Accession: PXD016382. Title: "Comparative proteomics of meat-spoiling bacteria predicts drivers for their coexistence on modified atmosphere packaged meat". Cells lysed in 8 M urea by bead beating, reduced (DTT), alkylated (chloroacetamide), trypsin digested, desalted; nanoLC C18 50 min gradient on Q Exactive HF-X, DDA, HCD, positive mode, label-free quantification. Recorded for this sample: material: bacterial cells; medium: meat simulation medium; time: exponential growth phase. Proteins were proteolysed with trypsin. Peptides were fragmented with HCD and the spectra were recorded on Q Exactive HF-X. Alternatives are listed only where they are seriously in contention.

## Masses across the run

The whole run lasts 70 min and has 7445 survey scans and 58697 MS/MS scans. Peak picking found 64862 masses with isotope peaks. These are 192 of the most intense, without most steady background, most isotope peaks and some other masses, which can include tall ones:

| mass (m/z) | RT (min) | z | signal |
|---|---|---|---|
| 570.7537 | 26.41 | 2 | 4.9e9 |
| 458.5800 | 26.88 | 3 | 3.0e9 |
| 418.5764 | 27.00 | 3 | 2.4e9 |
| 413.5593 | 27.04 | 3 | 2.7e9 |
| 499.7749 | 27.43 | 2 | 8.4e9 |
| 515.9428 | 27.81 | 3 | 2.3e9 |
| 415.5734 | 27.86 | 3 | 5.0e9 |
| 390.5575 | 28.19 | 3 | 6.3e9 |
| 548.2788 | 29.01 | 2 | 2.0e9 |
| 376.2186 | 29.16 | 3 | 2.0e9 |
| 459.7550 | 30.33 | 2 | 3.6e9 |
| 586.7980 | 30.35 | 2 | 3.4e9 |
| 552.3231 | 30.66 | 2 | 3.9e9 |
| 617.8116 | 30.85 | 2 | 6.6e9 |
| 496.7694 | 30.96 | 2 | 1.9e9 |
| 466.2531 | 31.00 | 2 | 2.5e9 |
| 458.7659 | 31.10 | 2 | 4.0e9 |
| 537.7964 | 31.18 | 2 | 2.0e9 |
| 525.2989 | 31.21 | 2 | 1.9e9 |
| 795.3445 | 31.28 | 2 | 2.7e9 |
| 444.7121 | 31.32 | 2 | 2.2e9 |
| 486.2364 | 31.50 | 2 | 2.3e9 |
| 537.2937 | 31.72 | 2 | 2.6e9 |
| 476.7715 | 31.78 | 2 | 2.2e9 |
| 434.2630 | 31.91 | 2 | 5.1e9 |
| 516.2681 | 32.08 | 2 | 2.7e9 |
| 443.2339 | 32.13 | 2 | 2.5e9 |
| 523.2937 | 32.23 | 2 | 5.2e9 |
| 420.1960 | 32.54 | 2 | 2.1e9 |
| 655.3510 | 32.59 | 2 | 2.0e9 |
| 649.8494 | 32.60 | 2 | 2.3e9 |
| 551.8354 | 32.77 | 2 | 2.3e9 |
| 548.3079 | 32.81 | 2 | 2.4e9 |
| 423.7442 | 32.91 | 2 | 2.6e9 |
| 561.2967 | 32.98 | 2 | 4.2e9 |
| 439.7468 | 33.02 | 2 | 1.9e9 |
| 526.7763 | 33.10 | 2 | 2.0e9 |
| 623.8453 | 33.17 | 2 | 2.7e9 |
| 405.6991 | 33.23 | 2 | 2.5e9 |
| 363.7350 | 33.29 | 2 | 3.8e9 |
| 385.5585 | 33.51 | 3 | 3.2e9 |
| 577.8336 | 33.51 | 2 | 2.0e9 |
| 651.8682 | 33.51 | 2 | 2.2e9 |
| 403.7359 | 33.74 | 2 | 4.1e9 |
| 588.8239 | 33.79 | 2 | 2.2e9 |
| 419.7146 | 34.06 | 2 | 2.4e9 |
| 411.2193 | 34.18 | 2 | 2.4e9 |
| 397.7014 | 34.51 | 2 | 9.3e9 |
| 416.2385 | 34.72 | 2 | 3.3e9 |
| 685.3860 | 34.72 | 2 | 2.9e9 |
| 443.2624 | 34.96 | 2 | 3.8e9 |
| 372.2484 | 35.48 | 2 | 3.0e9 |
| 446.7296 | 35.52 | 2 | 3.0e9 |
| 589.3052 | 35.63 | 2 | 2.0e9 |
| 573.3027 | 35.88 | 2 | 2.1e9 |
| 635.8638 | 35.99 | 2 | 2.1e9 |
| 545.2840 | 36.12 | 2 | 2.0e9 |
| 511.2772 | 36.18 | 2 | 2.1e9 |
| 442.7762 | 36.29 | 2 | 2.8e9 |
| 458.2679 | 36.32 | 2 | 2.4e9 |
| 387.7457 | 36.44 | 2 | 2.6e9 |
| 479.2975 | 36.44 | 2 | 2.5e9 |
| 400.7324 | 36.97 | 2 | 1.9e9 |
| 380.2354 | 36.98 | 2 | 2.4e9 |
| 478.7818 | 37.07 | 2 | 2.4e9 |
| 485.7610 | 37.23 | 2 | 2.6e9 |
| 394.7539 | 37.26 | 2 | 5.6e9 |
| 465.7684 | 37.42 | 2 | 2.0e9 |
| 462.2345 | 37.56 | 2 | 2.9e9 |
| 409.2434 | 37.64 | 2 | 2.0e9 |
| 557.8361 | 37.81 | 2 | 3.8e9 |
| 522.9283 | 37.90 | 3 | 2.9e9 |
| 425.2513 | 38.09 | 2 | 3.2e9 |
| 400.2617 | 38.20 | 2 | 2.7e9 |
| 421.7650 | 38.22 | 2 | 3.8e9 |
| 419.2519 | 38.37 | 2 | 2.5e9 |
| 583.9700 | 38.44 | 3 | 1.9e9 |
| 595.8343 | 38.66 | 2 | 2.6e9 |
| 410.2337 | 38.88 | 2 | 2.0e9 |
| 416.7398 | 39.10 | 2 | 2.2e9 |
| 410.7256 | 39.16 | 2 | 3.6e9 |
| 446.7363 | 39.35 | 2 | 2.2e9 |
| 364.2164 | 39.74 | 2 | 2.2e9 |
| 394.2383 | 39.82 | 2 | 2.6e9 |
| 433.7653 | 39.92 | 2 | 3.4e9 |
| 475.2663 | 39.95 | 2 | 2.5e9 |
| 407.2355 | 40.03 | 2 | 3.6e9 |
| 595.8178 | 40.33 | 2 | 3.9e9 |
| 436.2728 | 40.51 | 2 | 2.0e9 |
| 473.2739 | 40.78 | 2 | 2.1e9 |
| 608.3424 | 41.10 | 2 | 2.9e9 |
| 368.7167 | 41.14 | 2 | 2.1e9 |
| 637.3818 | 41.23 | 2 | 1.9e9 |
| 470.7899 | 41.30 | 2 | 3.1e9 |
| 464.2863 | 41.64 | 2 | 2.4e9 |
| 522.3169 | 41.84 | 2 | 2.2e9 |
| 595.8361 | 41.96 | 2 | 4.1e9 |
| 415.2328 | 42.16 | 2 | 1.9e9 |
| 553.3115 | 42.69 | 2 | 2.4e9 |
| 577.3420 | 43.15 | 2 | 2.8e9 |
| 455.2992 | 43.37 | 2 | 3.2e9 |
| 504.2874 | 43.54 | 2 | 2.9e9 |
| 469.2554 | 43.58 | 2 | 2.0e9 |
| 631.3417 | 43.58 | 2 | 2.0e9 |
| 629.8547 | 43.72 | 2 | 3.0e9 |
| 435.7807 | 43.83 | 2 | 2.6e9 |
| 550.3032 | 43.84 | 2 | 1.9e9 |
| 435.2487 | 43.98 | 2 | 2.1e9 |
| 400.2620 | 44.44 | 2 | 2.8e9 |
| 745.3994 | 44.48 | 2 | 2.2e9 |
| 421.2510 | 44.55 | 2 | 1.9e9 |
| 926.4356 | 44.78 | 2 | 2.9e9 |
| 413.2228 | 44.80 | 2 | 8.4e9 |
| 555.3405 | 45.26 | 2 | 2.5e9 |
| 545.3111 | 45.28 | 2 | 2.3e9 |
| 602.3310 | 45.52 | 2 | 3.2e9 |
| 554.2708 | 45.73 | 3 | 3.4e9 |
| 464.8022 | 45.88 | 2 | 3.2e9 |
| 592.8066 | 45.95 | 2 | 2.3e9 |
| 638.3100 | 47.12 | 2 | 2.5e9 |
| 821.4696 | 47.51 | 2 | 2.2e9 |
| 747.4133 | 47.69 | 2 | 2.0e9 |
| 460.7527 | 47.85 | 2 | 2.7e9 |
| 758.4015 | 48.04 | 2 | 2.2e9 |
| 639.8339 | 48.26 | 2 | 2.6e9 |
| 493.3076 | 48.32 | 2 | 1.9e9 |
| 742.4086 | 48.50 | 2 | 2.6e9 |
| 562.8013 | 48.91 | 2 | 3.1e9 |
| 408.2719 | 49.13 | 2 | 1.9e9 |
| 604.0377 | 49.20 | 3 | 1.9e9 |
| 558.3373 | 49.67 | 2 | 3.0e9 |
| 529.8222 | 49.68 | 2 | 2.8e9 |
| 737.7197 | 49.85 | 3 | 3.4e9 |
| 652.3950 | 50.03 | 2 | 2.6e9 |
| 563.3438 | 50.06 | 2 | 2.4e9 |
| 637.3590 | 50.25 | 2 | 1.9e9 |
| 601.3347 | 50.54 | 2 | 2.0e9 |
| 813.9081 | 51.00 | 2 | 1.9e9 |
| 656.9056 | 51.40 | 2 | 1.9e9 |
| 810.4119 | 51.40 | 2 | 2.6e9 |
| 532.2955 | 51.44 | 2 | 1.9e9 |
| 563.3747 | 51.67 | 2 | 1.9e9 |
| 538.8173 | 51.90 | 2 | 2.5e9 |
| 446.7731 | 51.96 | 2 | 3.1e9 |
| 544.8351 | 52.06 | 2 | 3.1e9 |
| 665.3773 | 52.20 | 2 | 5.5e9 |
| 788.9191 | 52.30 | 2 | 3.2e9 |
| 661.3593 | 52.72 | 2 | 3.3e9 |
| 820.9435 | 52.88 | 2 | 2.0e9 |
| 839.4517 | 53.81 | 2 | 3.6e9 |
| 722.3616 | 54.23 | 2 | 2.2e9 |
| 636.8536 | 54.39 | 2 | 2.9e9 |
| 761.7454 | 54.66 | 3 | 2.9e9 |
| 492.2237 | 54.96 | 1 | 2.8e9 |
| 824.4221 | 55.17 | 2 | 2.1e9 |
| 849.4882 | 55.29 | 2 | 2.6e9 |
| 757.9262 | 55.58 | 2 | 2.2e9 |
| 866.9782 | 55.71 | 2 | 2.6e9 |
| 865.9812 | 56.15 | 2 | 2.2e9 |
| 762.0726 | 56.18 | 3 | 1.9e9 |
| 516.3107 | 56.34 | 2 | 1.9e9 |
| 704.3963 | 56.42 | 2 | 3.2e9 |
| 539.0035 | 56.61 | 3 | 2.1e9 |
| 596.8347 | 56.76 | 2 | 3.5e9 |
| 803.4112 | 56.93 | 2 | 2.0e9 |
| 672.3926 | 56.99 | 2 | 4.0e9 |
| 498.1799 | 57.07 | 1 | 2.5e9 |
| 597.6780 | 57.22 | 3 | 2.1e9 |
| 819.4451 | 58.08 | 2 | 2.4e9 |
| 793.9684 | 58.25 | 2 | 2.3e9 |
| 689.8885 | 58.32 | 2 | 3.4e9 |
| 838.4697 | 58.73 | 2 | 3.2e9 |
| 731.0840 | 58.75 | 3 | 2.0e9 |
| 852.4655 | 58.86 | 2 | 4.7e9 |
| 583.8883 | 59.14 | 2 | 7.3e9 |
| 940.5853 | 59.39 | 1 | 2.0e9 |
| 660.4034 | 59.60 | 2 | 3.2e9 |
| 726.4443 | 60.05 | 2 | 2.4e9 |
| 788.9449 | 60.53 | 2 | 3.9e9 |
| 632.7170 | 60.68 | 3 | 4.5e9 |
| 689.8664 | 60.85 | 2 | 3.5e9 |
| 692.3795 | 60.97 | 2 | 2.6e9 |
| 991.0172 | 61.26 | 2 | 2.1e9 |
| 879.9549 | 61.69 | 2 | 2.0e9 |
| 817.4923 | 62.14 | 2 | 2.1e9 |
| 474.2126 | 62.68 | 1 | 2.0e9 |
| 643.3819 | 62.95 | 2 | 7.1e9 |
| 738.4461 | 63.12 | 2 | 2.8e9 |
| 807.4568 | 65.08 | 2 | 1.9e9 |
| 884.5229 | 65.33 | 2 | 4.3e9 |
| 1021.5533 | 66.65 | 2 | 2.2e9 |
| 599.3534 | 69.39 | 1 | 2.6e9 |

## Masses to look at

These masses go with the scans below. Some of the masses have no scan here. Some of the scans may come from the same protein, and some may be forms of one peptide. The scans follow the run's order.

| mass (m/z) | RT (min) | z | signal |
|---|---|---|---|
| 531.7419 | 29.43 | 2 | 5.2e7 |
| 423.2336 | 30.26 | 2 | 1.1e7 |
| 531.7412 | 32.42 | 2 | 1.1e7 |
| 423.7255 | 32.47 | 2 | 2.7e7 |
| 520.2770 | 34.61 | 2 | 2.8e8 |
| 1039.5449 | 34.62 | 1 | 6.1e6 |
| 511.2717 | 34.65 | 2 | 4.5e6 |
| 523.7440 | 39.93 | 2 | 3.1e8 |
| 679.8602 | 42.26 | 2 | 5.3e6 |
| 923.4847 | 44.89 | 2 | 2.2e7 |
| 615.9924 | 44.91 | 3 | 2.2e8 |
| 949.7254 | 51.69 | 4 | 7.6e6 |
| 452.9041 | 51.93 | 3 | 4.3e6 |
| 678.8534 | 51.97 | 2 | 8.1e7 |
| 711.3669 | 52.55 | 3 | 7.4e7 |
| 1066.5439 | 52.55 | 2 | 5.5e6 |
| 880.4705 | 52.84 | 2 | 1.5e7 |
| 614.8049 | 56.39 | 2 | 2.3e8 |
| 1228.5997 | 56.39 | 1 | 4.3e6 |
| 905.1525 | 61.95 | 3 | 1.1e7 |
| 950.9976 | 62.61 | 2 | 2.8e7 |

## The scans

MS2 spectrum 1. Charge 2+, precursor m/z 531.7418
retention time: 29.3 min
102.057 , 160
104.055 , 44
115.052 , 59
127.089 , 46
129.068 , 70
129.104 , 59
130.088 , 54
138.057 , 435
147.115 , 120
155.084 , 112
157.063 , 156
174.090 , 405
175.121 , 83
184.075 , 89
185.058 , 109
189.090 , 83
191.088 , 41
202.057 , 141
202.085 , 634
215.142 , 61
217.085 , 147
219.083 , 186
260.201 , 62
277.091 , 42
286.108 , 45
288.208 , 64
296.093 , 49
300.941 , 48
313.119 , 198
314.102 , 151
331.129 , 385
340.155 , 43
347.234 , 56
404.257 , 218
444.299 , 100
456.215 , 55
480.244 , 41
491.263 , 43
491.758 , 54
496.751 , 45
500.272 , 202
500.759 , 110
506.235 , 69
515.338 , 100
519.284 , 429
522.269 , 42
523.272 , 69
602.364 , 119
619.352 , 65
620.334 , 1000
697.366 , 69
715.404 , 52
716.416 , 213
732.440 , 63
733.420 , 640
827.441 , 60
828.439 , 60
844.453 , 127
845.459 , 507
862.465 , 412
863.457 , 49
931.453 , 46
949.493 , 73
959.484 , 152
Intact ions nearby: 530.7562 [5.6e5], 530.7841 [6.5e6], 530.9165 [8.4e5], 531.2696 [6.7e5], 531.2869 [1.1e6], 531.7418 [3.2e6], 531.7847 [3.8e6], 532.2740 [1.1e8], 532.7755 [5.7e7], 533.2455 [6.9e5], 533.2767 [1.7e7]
What each peak is: {"147.115": "y1 +K", "219.083": "b2 +MS", "130.088": "y1-NH3", "191.088": "a2", "104.055": "immonium M"}
Top candidate: MSM[+15.9949]AGFTSSK
Conf.: weak

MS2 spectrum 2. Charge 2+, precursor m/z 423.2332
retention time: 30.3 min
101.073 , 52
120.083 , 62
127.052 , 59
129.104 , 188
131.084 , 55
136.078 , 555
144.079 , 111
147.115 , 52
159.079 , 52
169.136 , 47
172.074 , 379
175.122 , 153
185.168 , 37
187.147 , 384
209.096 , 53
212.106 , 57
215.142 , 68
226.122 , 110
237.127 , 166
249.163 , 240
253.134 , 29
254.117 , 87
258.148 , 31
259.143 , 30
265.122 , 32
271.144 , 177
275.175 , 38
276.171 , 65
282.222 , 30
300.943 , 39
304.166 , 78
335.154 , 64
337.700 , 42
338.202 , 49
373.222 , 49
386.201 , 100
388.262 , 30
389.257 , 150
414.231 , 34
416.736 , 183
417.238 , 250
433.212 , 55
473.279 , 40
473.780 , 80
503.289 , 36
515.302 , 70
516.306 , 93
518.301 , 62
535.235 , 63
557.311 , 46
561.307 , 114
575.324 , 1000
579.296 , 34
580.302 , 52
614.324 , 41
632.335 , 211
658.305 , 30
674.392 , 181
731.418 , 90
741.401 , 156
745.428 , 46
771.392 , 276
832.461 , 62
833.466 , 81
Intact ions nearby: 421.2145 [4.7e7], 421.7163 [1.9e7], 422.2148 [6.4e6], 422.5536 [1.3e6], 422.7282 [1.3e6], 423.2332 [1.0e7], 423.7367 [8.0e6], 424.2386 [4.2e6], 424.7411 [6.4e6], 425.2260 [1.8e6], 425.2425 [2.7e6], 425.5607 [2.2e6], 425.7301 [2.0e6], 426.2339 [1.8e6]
What each peak is: {"175.122": "y1 +R", "276.171": "y2 +T", "389.257": "y3 +L", "518.301": "y4 +E", "575.324": "y5 +G", "674.392": "y6 +V", "337.700": "y6++", "731.418": "y7 +G", "172.074": "b2 +NG", "271.144": "b3 +V", "259.143": "y2-NH3", "557.311": "y5-H2O", "253.134": "b3-H2O", "254.117": "b3-NH3", "144.079": "a2", "414.231": "prec-H2O++"}
Top candidate: NGVGELTR
Conf.: very strong

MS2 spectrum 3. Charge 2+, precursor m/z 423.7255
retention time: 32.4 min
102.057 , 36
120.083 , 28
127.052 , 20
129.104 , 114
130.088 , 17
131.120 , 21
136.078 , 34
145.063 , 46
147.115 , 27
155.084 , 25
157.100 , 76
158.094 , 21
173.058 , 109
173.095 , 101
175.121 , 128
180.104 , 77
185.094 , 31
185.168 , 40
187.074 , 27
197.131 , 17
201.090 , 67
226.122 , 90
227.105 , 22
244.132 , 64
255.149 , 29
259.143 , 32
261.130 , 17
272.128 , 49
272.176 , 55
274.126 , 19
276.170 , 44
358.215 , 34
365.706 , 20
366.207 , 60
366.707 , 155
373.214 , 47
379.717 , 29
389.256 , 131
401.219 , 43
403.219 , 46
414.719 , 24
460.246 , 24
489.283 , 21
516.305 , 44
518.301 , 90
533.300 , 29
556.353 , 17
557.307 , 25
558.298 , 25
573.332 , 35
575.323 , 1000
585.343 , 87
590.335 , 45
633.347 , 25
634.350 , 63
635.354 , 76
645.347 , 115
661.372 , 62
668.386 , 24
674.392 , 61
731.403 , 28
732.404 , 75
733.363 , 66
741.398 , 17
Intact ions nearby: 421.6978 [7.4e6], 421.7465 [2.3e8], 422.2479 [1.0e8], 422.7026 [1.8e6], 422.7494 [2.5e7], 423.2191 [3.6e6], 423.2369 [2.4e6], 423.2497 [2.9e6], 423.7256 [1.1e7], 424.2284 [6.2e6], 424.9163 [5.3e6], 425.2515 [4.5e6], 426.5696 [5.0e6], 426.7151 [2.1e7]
Against scan 2, the neutral mass is about 0.98 Da heavier. Shared peaks include that scan's y1, y2, y3, y4, y5 and y6. Moved by the same mass: scan 2's b2 to 173.058, b3 to 272.128.
What each peak is: {"175.121": "y1 +R", "276.170": "y2 +T", "389.256": "y3 +L", "518.301": "y4 +E", "575.323": "y5 +G", "674.392": "y6 +V", "366.207": "y7++ +G", "173.058": "b2 +N[+0.9840]G", "272.128": "b3 +V", "158.094": "y1-NH3", "259.143": "y2-NH3", "557.307": "y5-H2O", "558.298": "y5-NH3", "145.063": "a2", "244.132": "a3", "414.719": "prec-H2O++", "129.104": "int GV-CO", "157.100": "int GV", "187.074": "int GE", "102.057": "immonium E"}
Top candidate: N[+0.9840]GVGELTR
Conf.: strong

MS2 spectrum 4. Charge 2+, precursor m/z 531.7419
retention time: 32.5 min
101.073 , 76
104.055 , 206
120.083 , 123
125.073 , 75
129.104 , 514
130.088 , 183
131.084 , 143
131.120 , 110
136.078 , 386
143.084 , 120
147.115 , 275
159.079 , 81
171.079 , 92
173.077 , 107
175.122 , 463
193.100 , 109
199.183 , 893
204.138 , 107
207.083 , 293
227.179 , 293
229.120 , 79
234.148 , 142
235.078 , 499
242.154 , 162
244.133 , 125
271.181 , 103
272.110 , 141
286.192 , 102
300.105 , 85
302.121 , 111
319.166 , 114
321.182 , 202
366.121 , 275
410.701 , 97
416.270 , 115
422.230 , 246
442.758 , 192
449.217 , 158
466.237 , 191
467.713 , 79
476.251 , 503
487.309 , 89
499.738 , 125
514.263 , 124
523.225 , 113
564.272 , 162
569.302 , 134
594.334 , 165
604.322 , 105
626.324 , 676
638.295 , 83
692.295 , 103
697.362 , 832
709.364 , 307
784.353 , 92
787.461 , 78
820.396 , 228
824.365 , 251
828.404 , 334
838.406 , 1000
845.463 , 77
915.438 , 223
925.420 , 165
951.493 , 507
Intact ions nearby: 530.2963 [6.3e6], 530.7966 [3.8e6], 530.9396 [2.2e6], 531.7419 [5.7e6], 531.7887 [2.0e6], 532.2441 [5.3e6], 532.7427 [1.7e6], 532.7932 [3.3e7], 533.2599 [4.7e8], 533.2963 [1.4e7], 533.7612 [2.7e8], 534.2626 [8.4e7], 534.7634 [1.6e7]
What each peak is: {"147.115": "y1 +K", "234.148": "y2 +S", "321.182": "y3 +S", "422.230": "y4 +T", "569.302": "y5 +F", "626.324": "y6 +G", "697.362": "y7 +A", "828.404": "y8 +M", "915.438": "y9 +S", "235.078": "b2 +M[+15.9949]S", "366.121": "b3 +M", "129.104": "y1-H2O", "130.088": "y1-NH3", "449.217": "y9-H2O++", "171.079": "b2-CH4SO", "302.121": "b3-CH4SO", "207.083": "a2", "499.738": "prec-CH4SO++", "523.225": "prec-NH3++", "104.055": "immonium M", "120.083": "immonium F"}
Top candidate: M[+15.9949]SMAGFTSSK
Conf.: very strong

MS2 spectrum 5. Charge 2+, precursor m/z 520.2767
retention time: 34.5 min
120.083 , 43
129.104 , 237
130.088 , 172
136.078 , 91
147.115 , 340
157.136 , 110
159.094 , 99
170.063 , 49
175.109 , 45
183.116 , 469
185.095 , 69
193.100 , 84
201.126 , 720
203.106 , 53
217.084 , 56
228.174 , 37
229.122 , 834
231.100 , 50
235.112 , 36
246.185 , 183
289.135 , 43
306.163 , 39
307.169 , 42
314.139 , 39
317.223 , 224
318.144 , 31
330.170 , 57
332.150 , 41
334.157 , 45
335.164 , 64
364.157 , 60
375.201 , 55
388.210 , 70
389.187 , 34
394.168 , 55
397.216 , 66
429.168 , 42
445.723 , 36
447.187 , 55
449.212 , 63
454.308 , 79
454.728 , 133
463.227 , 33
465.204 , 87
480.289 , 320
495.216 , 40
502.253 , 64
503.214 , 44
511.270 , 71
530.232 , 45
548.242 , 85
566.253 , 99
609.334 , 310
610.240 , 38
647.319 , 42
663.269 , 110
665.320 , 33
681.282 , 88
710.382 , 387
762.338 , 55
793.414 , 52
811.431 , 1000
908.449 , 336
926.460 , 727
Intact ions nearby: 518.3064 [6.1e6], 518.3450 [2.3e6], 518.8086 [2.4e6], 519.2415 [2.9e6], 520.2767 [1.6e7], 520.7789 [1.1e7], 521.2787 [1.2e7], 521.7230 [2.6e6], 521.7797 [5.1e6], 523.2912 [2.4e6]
What each peak is: {"147.115": "y1 +K", "246.185": "y2 +V", "317.223": "y3 +A", "480.289": "y4 +Y", "609.334": "y5 +E", "710.382": "y6 +T", "811.431": "y7 +T", "926.460": "y8 +D", "229.122": "b2 +LD", "330.170": "b3 +T", "129.104": "y1-H2O", "130.088": "y1-NH3", "228.174": "y2-H2O", "793.414": "y7-H2O", "397.216": "y7-H2O++", "908.449": "y8-H2O", "454.728": "y8-H2O++", "201.126": "a2", "511.270": "prec-H2O++", "175.109": "int TT-CO", "185.095": "int TT-H2O", "203.106": "int TT", "217.084": "int DT", "231.100": "int TE", "235.112": "int YA", "314.139": "int TTE-H2O", "332.150": "int TTE", "364.157": "int EYA", "394.168": "int TEY", "463.227": "int EYAV", "465.204": "int TEYA", "495.216": "int TTEY", "136.078": "immonium Y"}
Top candidate: LDTTEYAVK
Conf.: very strong

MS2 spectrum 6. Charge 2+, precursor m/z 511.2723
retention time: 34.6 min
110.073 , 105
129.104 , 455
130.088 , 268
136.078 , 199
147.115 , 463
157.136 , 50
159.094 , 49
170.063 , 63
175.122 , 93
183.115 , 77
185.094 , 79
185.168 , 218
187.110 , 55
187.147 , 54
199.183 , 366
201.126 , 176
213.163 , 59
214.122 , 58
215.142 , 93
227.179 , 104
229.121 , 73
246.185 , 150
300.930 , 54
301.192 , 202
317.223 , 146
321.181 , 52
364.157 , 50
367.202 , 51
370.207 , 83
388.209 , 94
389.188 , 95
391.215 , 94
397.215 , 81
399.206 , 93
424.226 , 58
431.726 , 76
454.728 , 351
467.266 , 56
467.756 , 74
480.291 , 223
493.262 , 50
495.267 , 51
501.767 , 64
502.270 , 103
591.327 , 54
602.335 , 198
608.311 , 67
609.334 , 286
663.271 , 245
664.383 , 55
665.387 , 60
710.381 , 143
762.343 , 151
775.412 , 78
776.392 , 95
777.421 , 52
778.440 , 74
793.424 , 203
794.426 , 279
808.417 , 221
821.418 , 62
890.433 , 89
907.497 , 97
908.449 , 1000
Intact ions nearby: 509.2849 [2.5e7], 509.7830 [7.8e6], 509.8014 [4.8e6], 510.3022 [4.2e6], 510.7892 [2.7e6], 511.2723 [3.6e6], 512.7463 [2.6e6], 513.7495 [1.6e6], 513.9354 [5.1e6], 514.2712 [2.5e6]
Compared with scan 5, this peptide measures about 18.01 Da lighter. Recurring here: scan 5's b2, y1, y2, y3, y4, y5 and y6. Moved by the same mass: that scan's y7 to 793.424, y8 to 908.449.
What each peak is: {"147.115": "y1 +K", "246.185": "y2 +V", "317.223": "y3 +A", "480.291": "y4 +Y", "609.334": "y5 +E", "710.381": "y6 +T", "793.424": "y7 +T[-18.0106]", "397.215": "y7++", "908.449": "y8 +D", "454.728": "y8++", "229.121": "b2 +LD", "129.104": "y1-H2O", "130.088": "y1-NH3", "591.327": "y5-H2O", "775.412": "y7-H2O", "776.392": "y7-NH3", "388.209": "y7-H2O++", "890.433": "y8-H2O", "201.126": "a2", "502.270": "prec-H2O++", "185.094": "int T[-18.0106]T", "364.157": "int EYA", "136.078": "immonium Y"}
Top candidate: LDT[-18.0106]TEYAVK
Conf.: strong

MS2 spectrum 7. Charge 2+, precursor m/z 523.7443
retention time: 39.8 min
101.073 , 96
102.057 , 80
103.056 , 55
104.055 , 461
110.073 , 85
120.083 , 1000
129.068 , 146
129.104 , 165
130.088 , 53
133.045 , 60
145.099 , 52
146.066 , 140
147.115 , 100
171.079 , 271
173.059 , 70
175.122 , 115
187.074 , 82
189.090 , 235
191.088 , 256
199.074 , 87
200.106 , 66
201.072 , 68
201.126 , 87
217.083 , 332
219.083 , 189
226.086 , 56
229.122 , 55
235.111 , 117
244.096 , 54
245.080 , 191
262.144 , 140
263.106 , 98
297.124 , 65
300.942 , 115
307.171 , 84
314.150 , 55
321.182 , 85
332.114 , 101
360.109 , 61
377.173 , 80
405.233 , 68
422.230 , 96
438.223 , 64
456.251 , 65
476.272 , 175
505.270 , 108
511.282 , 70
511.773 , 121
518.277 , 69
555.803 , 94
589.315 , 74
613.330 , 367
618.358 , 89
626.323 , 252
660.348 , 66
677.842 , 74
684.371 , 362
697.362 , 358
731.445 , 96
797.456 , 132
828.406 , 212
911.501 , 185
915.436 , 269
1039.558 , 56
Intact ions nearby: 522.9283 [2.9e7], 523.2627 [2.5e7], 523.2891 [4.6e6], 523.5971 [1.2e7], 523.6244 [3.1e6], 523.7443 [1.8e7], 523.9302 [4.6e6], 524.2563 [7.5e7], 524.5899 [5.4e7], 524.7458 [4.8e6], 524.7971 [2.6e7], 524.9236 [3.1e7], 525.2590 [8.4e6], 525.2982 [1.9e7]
Relative to scan 4, the neutral mass is about 16.00 Da lighter. The peaks in common include scan 4's y1, y3, y4, y6, y7, y8 and y9. Shifted by that mass: that scan's b2 to 219.083.
What each peak is: {"147.115": "y1 +K", "321.182": "y3 +SS", "422.230": "y4 +T", "626.323": "y6 +GF", "697.362": "y7 +A", "828.406": "y8 +M", "915.436": "y9 +S", "219.083": "b2 +MS", "129.104": "y1-H2O", "130.088": "y1-NH3", "201.072": "b2-H2O", "332.114": "b3-H2O", "191.088": "a2", "104.055": "immonium M", "120.083": "immonium F"}
Top candidate: MSMAGFTSSK
Conf.: very strong
Apparently also in the isolation window: TDEDAQNLAHAMVR (3+), giving y1 175.122, b2 217.083, y3 405.233, y4 476.272, y5 613.330, y6 684.371, y7 797.456, y8 911.501, y9 1039.558

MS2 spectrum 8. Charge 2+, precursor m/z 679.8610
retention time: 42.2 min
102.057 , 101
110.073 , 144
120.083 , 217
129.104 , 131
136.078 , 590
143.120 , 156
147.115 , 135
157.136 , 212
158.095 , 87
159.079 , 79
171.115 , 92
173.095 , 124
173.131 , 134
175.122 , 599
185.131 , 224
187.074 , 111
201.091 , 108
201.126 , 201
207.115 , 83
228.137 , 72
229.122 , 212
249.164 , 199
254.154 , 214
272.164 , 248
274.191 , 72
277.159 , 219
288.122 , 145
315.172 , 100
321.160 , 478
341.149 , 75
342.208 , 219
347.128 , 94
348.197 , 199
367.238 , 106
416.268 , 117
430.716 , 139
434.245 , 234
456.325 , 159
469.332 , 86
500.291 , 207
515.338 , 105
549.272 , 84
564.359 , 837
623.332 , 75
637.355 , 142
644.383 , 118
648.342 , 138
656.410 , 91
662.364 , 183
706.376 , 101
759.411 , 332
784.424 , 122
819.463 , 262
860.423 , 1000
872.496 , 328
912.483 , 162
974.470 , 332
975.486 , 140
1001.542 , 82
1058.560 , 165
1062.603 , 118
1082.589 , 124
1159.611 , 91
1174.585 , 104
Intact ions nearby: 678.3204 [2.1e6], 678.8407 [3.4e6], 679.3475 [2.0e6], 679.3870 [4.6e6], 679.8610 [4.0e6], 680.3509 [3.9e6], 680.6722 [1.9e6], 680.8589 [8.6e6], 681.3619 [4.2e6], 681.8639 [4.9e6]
What each peak is: {"175.122": "y1 +R", "434.245": "y4 +TAS", "549.272": "y5 +D", "648.342": "y6 +V", "860.423": "y8 +PD", "430.716": "y8++", "974.470": "y9 +N", "1174.585": "y11 +SL", "185.131": "b2 +AL", "272.164": "b3 +S", "158.095": "y1-NH3", "254.154": "b3-H2O", "367.238": "b4-H2O", "157.136": "a2", "288.122": "int DTA", "315.172": "int SLN"}
Top candidate: ALSLNPDVDTASR
Conf.: very strong

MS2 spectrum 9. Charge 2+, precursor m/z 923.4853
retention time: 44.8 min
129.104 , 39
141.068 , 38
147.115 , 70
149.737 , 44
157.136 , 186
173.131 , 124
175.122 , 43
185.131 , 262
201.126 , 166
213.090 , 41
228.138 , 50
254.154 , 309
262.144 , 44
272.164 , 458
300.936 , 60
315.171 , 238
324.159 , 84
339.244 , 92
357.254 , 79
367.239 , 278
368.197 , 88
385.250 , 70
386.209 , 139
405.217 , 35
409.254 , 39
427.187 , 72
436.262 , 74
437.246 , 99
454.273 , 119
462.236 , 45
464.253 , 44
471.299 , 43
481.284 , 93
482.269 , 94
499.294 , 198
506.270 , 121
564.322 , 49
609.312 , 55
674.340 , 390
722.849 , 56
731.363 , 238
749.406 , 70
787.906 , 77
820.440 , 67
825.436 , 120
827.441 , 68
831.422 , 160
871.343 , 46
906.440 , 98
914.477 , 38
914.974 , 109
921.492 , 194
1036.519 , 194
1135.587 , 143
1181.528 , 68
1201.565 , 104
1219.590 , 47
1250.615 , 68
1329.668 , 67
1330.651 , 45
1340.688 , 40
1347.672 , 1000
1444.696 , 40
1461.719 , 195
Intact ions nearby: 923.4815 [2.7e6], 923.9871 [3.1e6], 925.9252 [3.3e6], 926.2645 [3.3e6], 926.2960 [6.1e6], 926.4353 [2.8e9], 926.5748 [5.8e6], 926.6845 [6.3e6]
Compared with scan 8, this peptide measures about 487.25 Da heavier. Shared peaks include that scan's b2 and b3. Shifted by that mass, divided by the ion's charge: that scan's y4 to 921.492 (y8 here), y5 to 1036.519 (y9 here), y6 to 1135.587 (y10 here), y8 to 1347.672 (y12 here), y8++ to 674.340 (y12++ here).
What each peak is: {"147.115": "y1 +K", "262.144": "y2 +D", "506.270": "y4 +PF", "749.406": "y6 +SR", "820.440": "y7 +A", "921.492": "y8 +T", "1036.519": "y9 +D", "1135.587": "y10 +V", "1250.615": "y11 +D", "1347.672": "y12 +P", "674.340": "y12++", "1461.719": "y13 +N", "731.363": "y13++", "787.906": "y14++ +L", "831.422": "y15++ +S", "185.131": "b2 +AL", "272.164": "b3 +S", "385.250": "b4 +L", "499.294": "b5 +N", "1340.688": "b13", "129.104": "y1-H2O", "1329.668": "y12-H2O", "1330.651": "y12-NH3", "1444.696": "y13-NH3", "722.849": "y13-NH3++", "254.154": "b3-H2O", "367.239": "b4-H2O", "481.284": "b5-H2O", "482.269": "b5-NH3", "157.136": "a2", "357.254": "a4", "471.299": "a5", "914.477": "prec-H2O++", "914.974": "prec-NH3++", "173.131": "int LS-CO", "201.126": "int LS", "213.090": "int PD", "228.138": "int LN", "315.171": "int SLN", "427.187": "int PDVD"}
Top candidate: ALSLNPDVDTASRPFDK
Conf.: very strong

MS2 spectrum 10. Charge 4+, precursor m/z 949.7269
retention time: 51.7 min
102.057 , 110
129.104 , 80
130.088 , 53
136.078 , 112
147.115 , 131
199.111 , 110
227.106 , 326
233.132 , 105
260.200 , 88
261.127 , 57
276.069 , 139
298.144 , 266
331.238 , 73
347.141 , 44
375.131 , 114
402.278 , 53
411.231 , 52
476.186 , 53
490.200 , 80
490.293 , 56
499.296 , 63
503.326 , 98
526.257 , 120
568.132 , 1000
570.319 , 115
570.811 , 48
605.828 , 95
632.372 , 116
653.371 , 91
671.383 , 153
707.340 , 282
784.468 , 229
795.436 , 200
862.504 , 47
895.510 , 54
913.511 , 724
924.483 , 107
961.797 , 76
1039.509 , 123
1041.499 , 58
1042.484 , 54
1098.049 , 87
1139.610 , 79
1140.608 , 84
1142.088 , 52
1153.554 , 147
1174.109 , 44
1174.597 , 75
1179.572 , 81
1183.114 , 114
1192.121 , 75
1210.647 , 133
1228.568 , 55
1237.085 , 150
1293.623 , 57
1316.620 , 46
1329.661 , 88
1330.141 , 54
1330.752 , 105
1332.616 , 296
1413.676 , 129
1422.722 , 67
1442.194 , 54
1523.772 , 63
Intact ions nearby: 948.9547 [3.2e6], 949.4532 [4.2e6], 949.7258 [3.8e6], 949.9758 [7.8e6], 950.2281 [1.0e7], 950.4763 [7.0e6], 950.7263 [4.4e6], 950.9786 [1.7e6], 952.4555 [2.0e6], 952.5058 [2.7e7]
What each peak is: {"147.115": "y1 +K", "260.200": "y2 +I", "331.238": "y3 +A", "402.278": "y4 +A", "503.326": "y5 +T", "632.372": "y6 +E", "795.436": "y7 +Y", "924.483": "y8 +E", "1039.509": "y9 +D", "1153.554": "y10 +N", "1316.620": "y11 +Y", "1413.676": "y12 +P", "707.340": "y12++", "1041.499": "y19++", "1237.085": "y22++ +DYI", "1293.623": "y23++ +I", "1442.194": "y26++ +PEA", "961.797": "y26+++", "499.296": "b5", "671.383": "b7 +AT", "784.468": "b8 +L", "913.511": "b9 +E", "1139.610": "b11 +PE", "1210.647": "b12 +A", "605.828": "b12++", "1192.121": "b23++", "1179.572": "b33+++", "129.104": "y1-H2O", "130.088": "y1-NH3", "1228.568": "y22-NH3++", "653.371": "b7-H2O", "895.510": "b9-H2O", "1183.114": "b23-H2O++", "199.111": "int TP", "227.106": "int EP", "233.132": "int PY-CO", "261.127": "int PY", "298.144": "int PEA", "411.231": "int PEAI", "490.200": "int PYND", "526.257": "int PEAID", "102.057": "immonium E", "136.078": "immonium Y", "1140.608": "b11 isotope"}
Top candidate: KALADATLEPEAIDYINAHGTSTPYNDEYETAAIK
Conf.: very strong

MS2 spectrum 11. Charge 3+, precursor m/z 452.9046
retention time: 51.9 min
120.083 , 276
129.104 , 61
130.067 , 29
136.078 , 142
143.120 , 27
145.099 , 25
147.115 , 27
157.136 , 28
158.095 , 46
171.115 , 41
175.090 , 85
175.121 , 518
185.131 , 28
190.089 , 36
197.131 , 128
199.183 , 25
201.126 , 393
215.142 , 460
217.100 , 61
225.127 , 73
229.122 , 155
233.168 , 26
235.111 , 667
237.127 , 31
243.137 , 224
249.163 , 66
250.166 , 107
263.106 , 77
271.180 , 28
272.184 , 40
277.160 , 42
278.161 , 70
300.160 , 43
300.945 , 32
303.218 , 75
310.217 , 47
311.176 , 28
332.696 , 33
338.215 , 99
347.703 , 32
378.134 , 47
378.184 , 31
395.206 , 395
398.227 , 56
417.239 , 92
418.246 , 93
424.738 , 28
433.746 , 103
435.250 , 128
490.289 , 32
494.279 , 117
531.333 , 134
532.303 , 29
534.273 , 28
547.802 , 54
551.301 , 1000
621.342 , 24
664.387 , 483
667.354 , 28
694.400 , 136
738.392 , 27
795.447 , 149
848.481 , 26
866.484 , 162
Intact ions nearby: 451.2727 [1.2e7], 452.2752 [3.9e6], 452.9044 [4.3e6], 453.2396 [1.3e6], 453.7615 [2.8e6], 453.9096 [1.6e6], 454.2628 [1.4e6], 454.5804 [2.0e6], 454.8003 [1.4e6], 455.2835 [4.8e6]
What each peak is: {"147.115": "y1 +K", "303.218": "y2 +R", "418.246": "y3 +D", "531.333": "y4 +I", "694.400": "y5 +Y", "347.703": "y5++", "795.447": "y6 +T", "398.227": "y6++", "866.484": "y7 +A", "433.746": "y7++", "490.289": "y8++ +I", "547.802": "y9++ +D", "621.342": "y10++ +F", "263.106": "b2 +DF", "378.134": "b3 +D", "129.104": "y1-H2O", "848.481": "y7-H2O", "424.738": "y7-H2O++", "235.111": "a2", "300.160": "int DIA", "120.083": "immonium F", "136.078": "immonium Y"}
Top candidate: DFDIATYIDRK
Conf.: very strong

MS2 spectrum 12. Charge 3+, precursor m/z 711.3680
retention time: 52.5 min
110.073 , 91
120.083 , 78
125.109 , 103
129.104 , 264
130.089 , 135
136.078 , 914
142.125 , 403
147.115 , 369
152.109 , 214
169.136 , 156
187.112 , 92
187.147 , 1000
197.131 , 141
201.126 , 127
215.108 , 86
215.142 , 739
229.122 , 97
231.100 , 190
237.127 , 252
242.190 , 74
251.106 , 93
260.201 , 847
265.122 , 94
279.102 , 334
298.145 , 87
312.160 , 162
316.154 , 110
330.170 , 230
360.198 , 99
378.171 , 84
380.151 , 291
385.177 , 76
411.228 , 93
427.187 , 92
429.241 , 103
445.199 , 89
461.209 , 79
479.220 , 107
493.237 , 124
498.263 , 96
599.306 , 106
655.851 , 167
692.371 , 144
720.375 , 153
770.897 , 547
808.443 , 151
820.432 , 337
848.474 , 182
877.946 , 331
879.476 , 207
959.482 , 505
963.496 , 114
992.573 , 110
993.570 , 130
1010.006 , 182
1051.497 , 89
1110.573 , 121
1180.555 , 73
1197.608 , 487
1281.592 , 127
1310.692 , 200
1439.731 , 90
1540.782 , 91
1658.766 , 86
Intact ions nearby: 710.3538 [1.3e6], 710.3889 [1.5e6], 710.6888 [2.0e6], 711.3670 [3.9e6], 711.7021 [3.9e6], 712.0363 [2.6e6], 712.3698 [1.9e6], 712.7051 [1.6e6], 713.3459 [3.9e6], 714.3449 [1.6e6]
What each peak is: {"147.115": "y1 +K", "260.201": "y2 +L", "692.371": "y6", "848.474": "y7 +R", "963.496": "y8 +D", "1110.573": "y9 +F", "1197.608": "y10 +S", "599.306": "y10++", "1310.692": "y11 +I", "655.851": "y11++", "1439.731": "y12 +E", "720.375": "y12++", "1540.782": "y13 +T", "770.897": "y13++", "820.432": "y14++ +V", "877.946": "y15++ +D", "959.482": "y16++ +Y", "1010.006": "y17++ +T", "215.142": "b2 +LT", "493.237": "b4 +YD", "129.104": "y1-H2O", "130.089": "y1-NH3", "242.190": "y2-H2O", "197.131": "b2-H2O", "360.198": "b3-H2O", "187.147": "a2", "187.112": "int DV-CO", "201.126": "int VT", "215.108": "int DV", "231.100": "int TE", "237.127": "int TY-CO", "251.106": "int YD-CO", "265.122": "int TY", "279.102": "int YD", "298.145": "int DVT-H2O", "316.154": "int DVT", "378.171": "int YDV", "380.151": "int TYD", "445.199": "int DVTE", "479.220": "int TYDV", "120.083": "immonium F", "136.078": "immonium Y"}
Top candidate: LTYDVTEISFDRPGYDLK
Conf.: very strong
Apparently also in the isolation window: LDTVIAGVYNISR (2+), giving b2 229.122, b3 330.170, b4 429.241, y7 808.443, y8 879.476, y9 992.573

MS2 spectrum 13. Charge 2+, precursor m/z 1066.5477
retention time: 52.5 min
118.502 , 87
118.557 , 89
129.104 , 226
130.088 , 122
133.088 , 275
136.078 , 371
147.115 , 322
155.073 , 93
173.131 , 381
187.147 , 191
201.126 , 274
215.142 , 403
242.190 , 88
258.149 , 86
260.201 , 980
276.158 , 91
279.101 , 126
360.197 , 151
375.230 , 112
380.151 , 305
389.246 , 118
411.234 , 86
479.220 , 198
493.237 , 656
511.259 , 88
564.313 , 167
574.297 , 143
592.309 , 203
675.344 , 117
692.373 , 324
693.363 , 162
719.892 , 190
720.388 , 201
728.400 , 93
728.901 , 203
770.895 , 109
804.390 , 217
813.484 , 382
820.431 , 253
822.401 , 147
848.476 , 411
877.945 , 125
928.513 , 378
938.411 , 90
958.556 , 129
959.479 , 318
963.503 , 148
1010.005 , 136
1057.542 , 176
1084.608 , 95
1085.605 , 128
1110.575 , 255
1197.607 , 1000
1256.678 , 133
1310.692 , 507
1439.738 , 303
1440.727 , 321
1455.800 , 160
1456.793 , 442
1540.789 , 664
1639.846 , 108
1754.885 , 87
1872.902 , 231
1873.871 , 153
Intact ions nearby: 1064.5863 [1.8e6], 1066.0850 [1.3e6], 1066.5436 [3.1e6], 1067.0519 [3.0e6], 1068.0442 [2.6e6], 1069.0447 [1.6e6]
The same neutral mass as scan 12, at another charge and at about the same time. Shared peaks include that scan's y11, y12, y13, y13++, y14++, y15++, y16++ and y17++.
What each peak is: {"147.115": "y1 +K", "260.201": "y2 +L", "375.230": "y3 +D", "692.373": "y6 +PGY", "848.476": "y7 +R", "963.503": "y8 +D", "1110.575": "y9 +F", "1197.607": "y10 +S", "1310.692": "y11 +I", "1439.738": "y12 +E", "1540.789": "y13 +T", "770.895": "y13++", "1639.846": "y14 +V", "820.431": "y14++", "1754.885": "y15 +D", "877.945": "y15++", "959.479": "y16++ +Y", "1010.005": "y17++ +T", "215.142": "b2 +LT", "493.237": "b4 +YD", "592.309": "b5 +V", "822.401": "b7 +TE", "1440.727": "b12", "1872.902": "b16", "129.104": "y1-H2O", "130.088": "y1-NH3", "242.190": "y2-H2O", "360.197": "b3-H2O", "574.297": "b5-H2O", "675.344": "b6-H2O", "804.390": "b7-H2O", "187.147": "a2", "564.313": "a5", "1057.542": "prec-H2O++", "173.131": "int VT-CO", "201.126": "int VT", "279.101": "int YD", "380.151": "int TYD", "479.220": "int TYDV", "136.078": "immonium Y"}
Top candidate: LTYDVTEISFDRPGYDLK
Conf.: very strong

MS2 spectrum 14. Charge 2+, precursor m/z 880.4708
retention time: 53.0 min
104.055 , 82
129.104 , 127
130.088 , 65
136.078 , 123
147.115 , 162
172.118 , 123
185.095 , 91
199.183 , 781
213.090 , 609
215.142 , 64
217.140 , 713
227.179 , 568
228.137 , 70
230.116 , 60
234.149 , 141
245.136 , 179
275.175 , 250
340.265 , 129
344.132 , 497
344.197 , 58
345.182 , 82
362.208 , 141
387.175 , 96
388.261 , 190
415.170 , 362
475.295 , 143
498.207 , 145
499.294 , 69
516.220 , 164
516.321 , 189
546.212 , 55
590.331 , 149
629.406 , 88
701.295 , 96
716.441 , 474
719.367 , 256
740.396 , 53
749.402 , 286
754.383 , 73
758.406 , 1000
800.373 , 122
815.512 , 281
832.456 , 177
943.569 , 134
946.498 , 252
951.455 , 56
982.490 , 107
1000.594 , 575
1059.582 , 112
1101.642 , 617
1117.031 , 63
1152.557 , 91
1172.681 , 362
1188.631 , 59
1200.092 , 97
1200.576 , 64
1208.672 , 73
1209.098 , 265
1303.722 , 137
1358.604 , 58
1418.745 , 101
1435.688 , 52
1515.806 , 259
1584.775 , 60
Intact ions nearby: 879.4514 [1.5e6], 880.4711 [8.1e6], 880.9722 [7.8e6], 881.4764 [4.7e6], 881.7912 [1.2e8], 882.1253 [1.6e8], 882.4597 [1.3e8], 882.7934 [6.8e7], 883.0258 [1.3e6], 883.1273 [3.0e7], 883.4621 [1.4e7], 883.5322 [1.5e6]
What each peak is: {"147.115": "y1 +K", "275.175": "y3 +GA", "388.261": "y4 +L", "516.321": "y5 +Q", "629.406": "y6 +I", "716.441": "y7 +S", "815.512": "y8 +V", "943.569": "y9 +Q", "1000.594": "y10 +G", "1101.642": "y11 +T", "1172.681": "y12 +A", "1303.722": "y13 +M", "1418.745": "y14 +D", "1515.806": "y15 +P", "758.406": "y15++", "245.136": "b2 +MI", "129.104": "y1-H2O", "130.088": "y1-NH3", "499.294": "y5-NH3", "749.402": "y15-H2O++", "217.140": "a2", "185.095": "int PD-CO", "213.090": "int PD", "228.137": "int QV", "230.116": "int ATG", "344.132": "int PDM", "415.170": "int PDMA", "516.220": "int PDMAT", "104.055": "immonium M"}
Top candidate: MIPDMATGQVSIQLGAK
Conf.: very strong

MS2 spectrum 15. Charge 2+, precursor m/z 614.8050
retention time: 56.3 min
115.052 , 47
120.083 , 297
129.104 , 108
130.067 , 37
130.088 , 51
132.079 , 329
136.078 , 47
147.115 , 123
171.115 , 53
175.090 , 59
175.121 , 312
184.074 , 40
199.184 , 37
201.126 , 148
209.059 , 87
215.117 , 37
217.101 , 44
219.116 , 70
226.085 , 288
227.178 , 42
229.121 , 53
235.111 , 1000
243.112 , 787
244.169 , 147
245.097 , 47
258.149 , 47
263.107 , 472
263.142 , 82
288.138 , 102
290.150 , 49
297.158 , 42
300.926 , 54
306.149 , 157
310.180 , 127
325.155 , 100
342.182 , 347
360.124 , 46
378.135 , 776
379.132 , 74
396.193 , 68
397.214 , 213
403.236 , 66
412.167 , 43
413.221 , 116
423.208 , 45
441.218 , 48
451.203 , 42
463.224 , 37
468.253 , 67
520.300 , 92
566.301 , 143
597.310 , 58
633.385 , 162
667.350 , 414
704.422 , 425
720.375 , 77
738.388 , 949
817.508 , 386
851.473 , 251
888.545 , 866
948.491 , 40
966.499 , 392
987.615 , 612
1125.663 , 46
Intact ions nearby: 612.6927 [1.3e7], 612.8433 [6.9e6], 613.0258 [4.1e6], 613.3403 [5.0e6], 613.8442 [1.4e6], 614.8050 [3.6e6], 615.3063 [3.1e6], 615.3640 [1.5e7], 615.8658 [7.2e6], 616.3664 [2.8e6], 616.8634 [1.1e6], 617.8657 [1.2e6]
Compared with scan 11, this peptide measures about 128.10 Da lighter. The peaks in common include scan 11's b2 and b3. Shifted by that mass: scan 11's y2 to 175.121 (y1 here), y3 to 290.150 (y2 here), y4 to 403.236 (y3 here), y5 to 566.301 (y4 here), y6 to 667.350 (y5 here).
What each peak is: {"175.121": "y1 +R", "290.150": "y2 +D", "403.236": "y3 +I", "566.301": "y4 +Y", "667.350": "y5 +T", "738.388": "y6 +A", "851.473": "y7 +I", "966.499": "y8 +D", "263.107": "b2 +DF", "378.135": "b3 +D", "720.375": "y6-H2O", "948.491": "y8-H2O", "245.097": "b2-H2O", "360.124": "b3-H2O", "235.111": "a2", "201.126": "int DI-CO", "229.121": "int DI", "120.083": "immonium F", "136.078": "immonium Y"}
Top candidate: DFDIATYIDR
Conf.: very strong
Apparently also in the isolation window: NQVAIALTLMR (2+), giving b2 243.112, b3 342.182, b4 413.221, y4 520.300, y5 633.385, y6 704.422, y7 817.508, y8 888.545, y9 987.615

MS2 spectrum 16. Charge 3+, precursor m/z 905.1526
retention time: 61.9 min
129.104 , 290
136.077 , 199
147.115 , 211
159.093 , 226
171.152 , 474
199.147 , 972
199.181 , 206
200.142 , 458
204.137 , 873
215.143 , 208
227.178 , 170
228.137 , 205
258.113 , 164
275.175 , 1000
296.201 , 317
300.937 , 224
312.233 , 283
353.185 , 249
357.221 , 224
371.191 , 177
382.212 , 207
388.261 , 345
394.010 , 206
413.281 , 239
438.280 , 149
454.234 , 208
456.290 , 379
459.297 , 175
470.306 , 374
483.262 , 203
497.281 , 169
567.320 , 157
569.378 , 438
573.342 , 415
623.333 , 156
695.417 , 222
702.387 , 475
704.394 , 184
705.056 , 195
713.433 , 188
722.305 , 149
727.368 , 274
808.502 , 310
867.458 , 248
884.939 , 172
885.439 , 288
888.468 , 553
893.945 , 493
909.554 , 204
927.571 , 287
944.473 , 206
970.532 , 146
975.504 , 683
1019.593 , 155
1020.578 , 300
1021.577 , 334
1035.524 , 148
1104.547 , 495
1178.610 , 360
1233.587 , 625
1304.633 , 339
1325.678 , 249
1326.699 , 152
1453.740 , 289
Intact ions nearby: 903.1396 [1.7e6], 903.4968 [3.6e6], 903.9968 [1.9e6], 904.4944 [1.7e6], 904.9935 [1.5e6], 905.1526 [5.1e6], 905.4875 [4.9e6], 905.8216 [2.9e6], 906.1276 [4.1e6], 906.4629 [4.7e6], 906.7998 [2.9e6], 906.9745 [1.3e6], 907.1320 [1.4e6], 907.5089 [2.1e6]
What each peak is: {"147.115": "y1 +K", "204.137": "y2 +G", "275.175": "y3 +A", "388.261": "y4 +L", "459.297": "y5 +A", "573.342": "y6 +N", "702.387": "y7 +E", "888.468": "y8 +W", "975.504": "y9 +S", "1104.547": "y10 +E", "1233.587": "y11 +E", "1304.633": "y12 +A", "893.945": "y17++", "944.473": "y18++ +T", "199.147": "b2 +VV", "312.233": "b3 +I", "413.281": "b4 +T", "470.306": "b5 +G", "569.378": "b6 +V", "713.433": "b8 +GS", "927.571": "b10 +IT", "129.104": "y1-H2O", "884.939": "y17-H2O++", "885.439": "y17-NH3++", "1035.524": "y20-H2O++", "695.417": "b8-H2O", "808.502": "b9-H2O", "909.554": "b10-H2O", "171.152": "a2", "215.143": "int IT", "357.221": "int VGSI", "382.212": "int PLGN", "483.262": "int PLGNT", "159.093": "immonium W"}
Top candidate: VVITGVGSITPLGNTAEESWENALAGK
Conf.: very strong
Apparently also in the isolation window: NISLIKDDAYEPDFNLYSIIEDK (3+), giving b2 228.137, y6 704.394, y7 867.458, b9 970.532, y12 1453.740

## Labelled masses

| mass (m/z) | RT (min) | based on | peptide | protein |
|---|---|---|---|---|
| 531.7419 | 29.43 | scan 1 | MSM[+15.9949]AGFTSSK (uncertain) | fabF, if the peptide is right |
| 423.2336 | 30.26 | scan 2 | NGVGELTR | fabF |
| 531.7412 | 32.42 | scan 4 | M[+15.9949]SMAGFTSSK | fabF |
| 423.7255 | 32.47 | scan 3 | N[+0.9840]GVGELTR | fabF |
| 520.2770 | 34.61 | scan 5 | LDTTEYAVK | fabF |
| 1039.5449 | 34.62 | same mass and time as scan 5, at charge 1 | LDTTEYAVK | fabF |
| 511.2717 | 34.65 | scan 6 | LDT[-18.0106]TEYAVK | fabF |
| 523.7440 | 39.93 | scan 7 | MSMAGFTSSK | fabF |
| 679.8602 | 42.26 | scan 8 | ALSLNPDVDTASR | fabF |
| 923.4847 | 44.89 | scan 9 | ALSLNPDVDTASRPFDK | fabF |
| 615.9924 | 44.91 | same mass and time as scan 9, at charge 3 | ALSLNPDVDTASRPFDK | fabF |
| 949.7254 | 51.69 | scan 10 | KALADATLEPEAIDYINAHGTSTPYNDEYETAAIK | fabF |
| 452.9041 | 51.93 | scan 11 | DFDIATYIDRK | fabF |
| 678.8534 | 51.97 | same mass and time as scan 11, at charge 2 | DFDIATYIDRK | fabF |
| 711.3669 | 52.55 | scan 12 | LTYDVTEISFDRPGYDLK | DUF1149 domain-containing protein (A0A1D2KE80) |
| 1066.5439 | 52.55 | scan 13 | LTYDVTEISFDRPGYDLK | DUF1149 domain-containing protein (A0A1D2KE80) |
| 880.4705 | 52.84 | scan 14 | MIPDMATGQVSIQLGAK | fabF |
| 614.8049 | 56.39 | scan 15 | DFDIATYIDR | fabF |
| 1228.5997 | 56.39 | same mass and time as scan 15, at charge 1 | DFDIATYIDR | fabF |
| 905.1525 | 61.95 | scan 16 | VVITGVGSITPLGNTAEESWENALAGK | fabF |
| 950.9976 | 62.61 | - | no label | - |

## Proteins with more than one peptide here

- Scans 2, 3, 4, 5, 6, 7, 8, 9, 10, 11, 14, 15 and 16: 10 peptides of 3-oxoacyl-[acyl-carrier-protein] synthase 2 (fabF, A0A1D2KUI8). These scans cover residues 5-48, 55-65, 137-153, 197-223 and 284-318 of its 412 residues. Scan 1 may belong here too.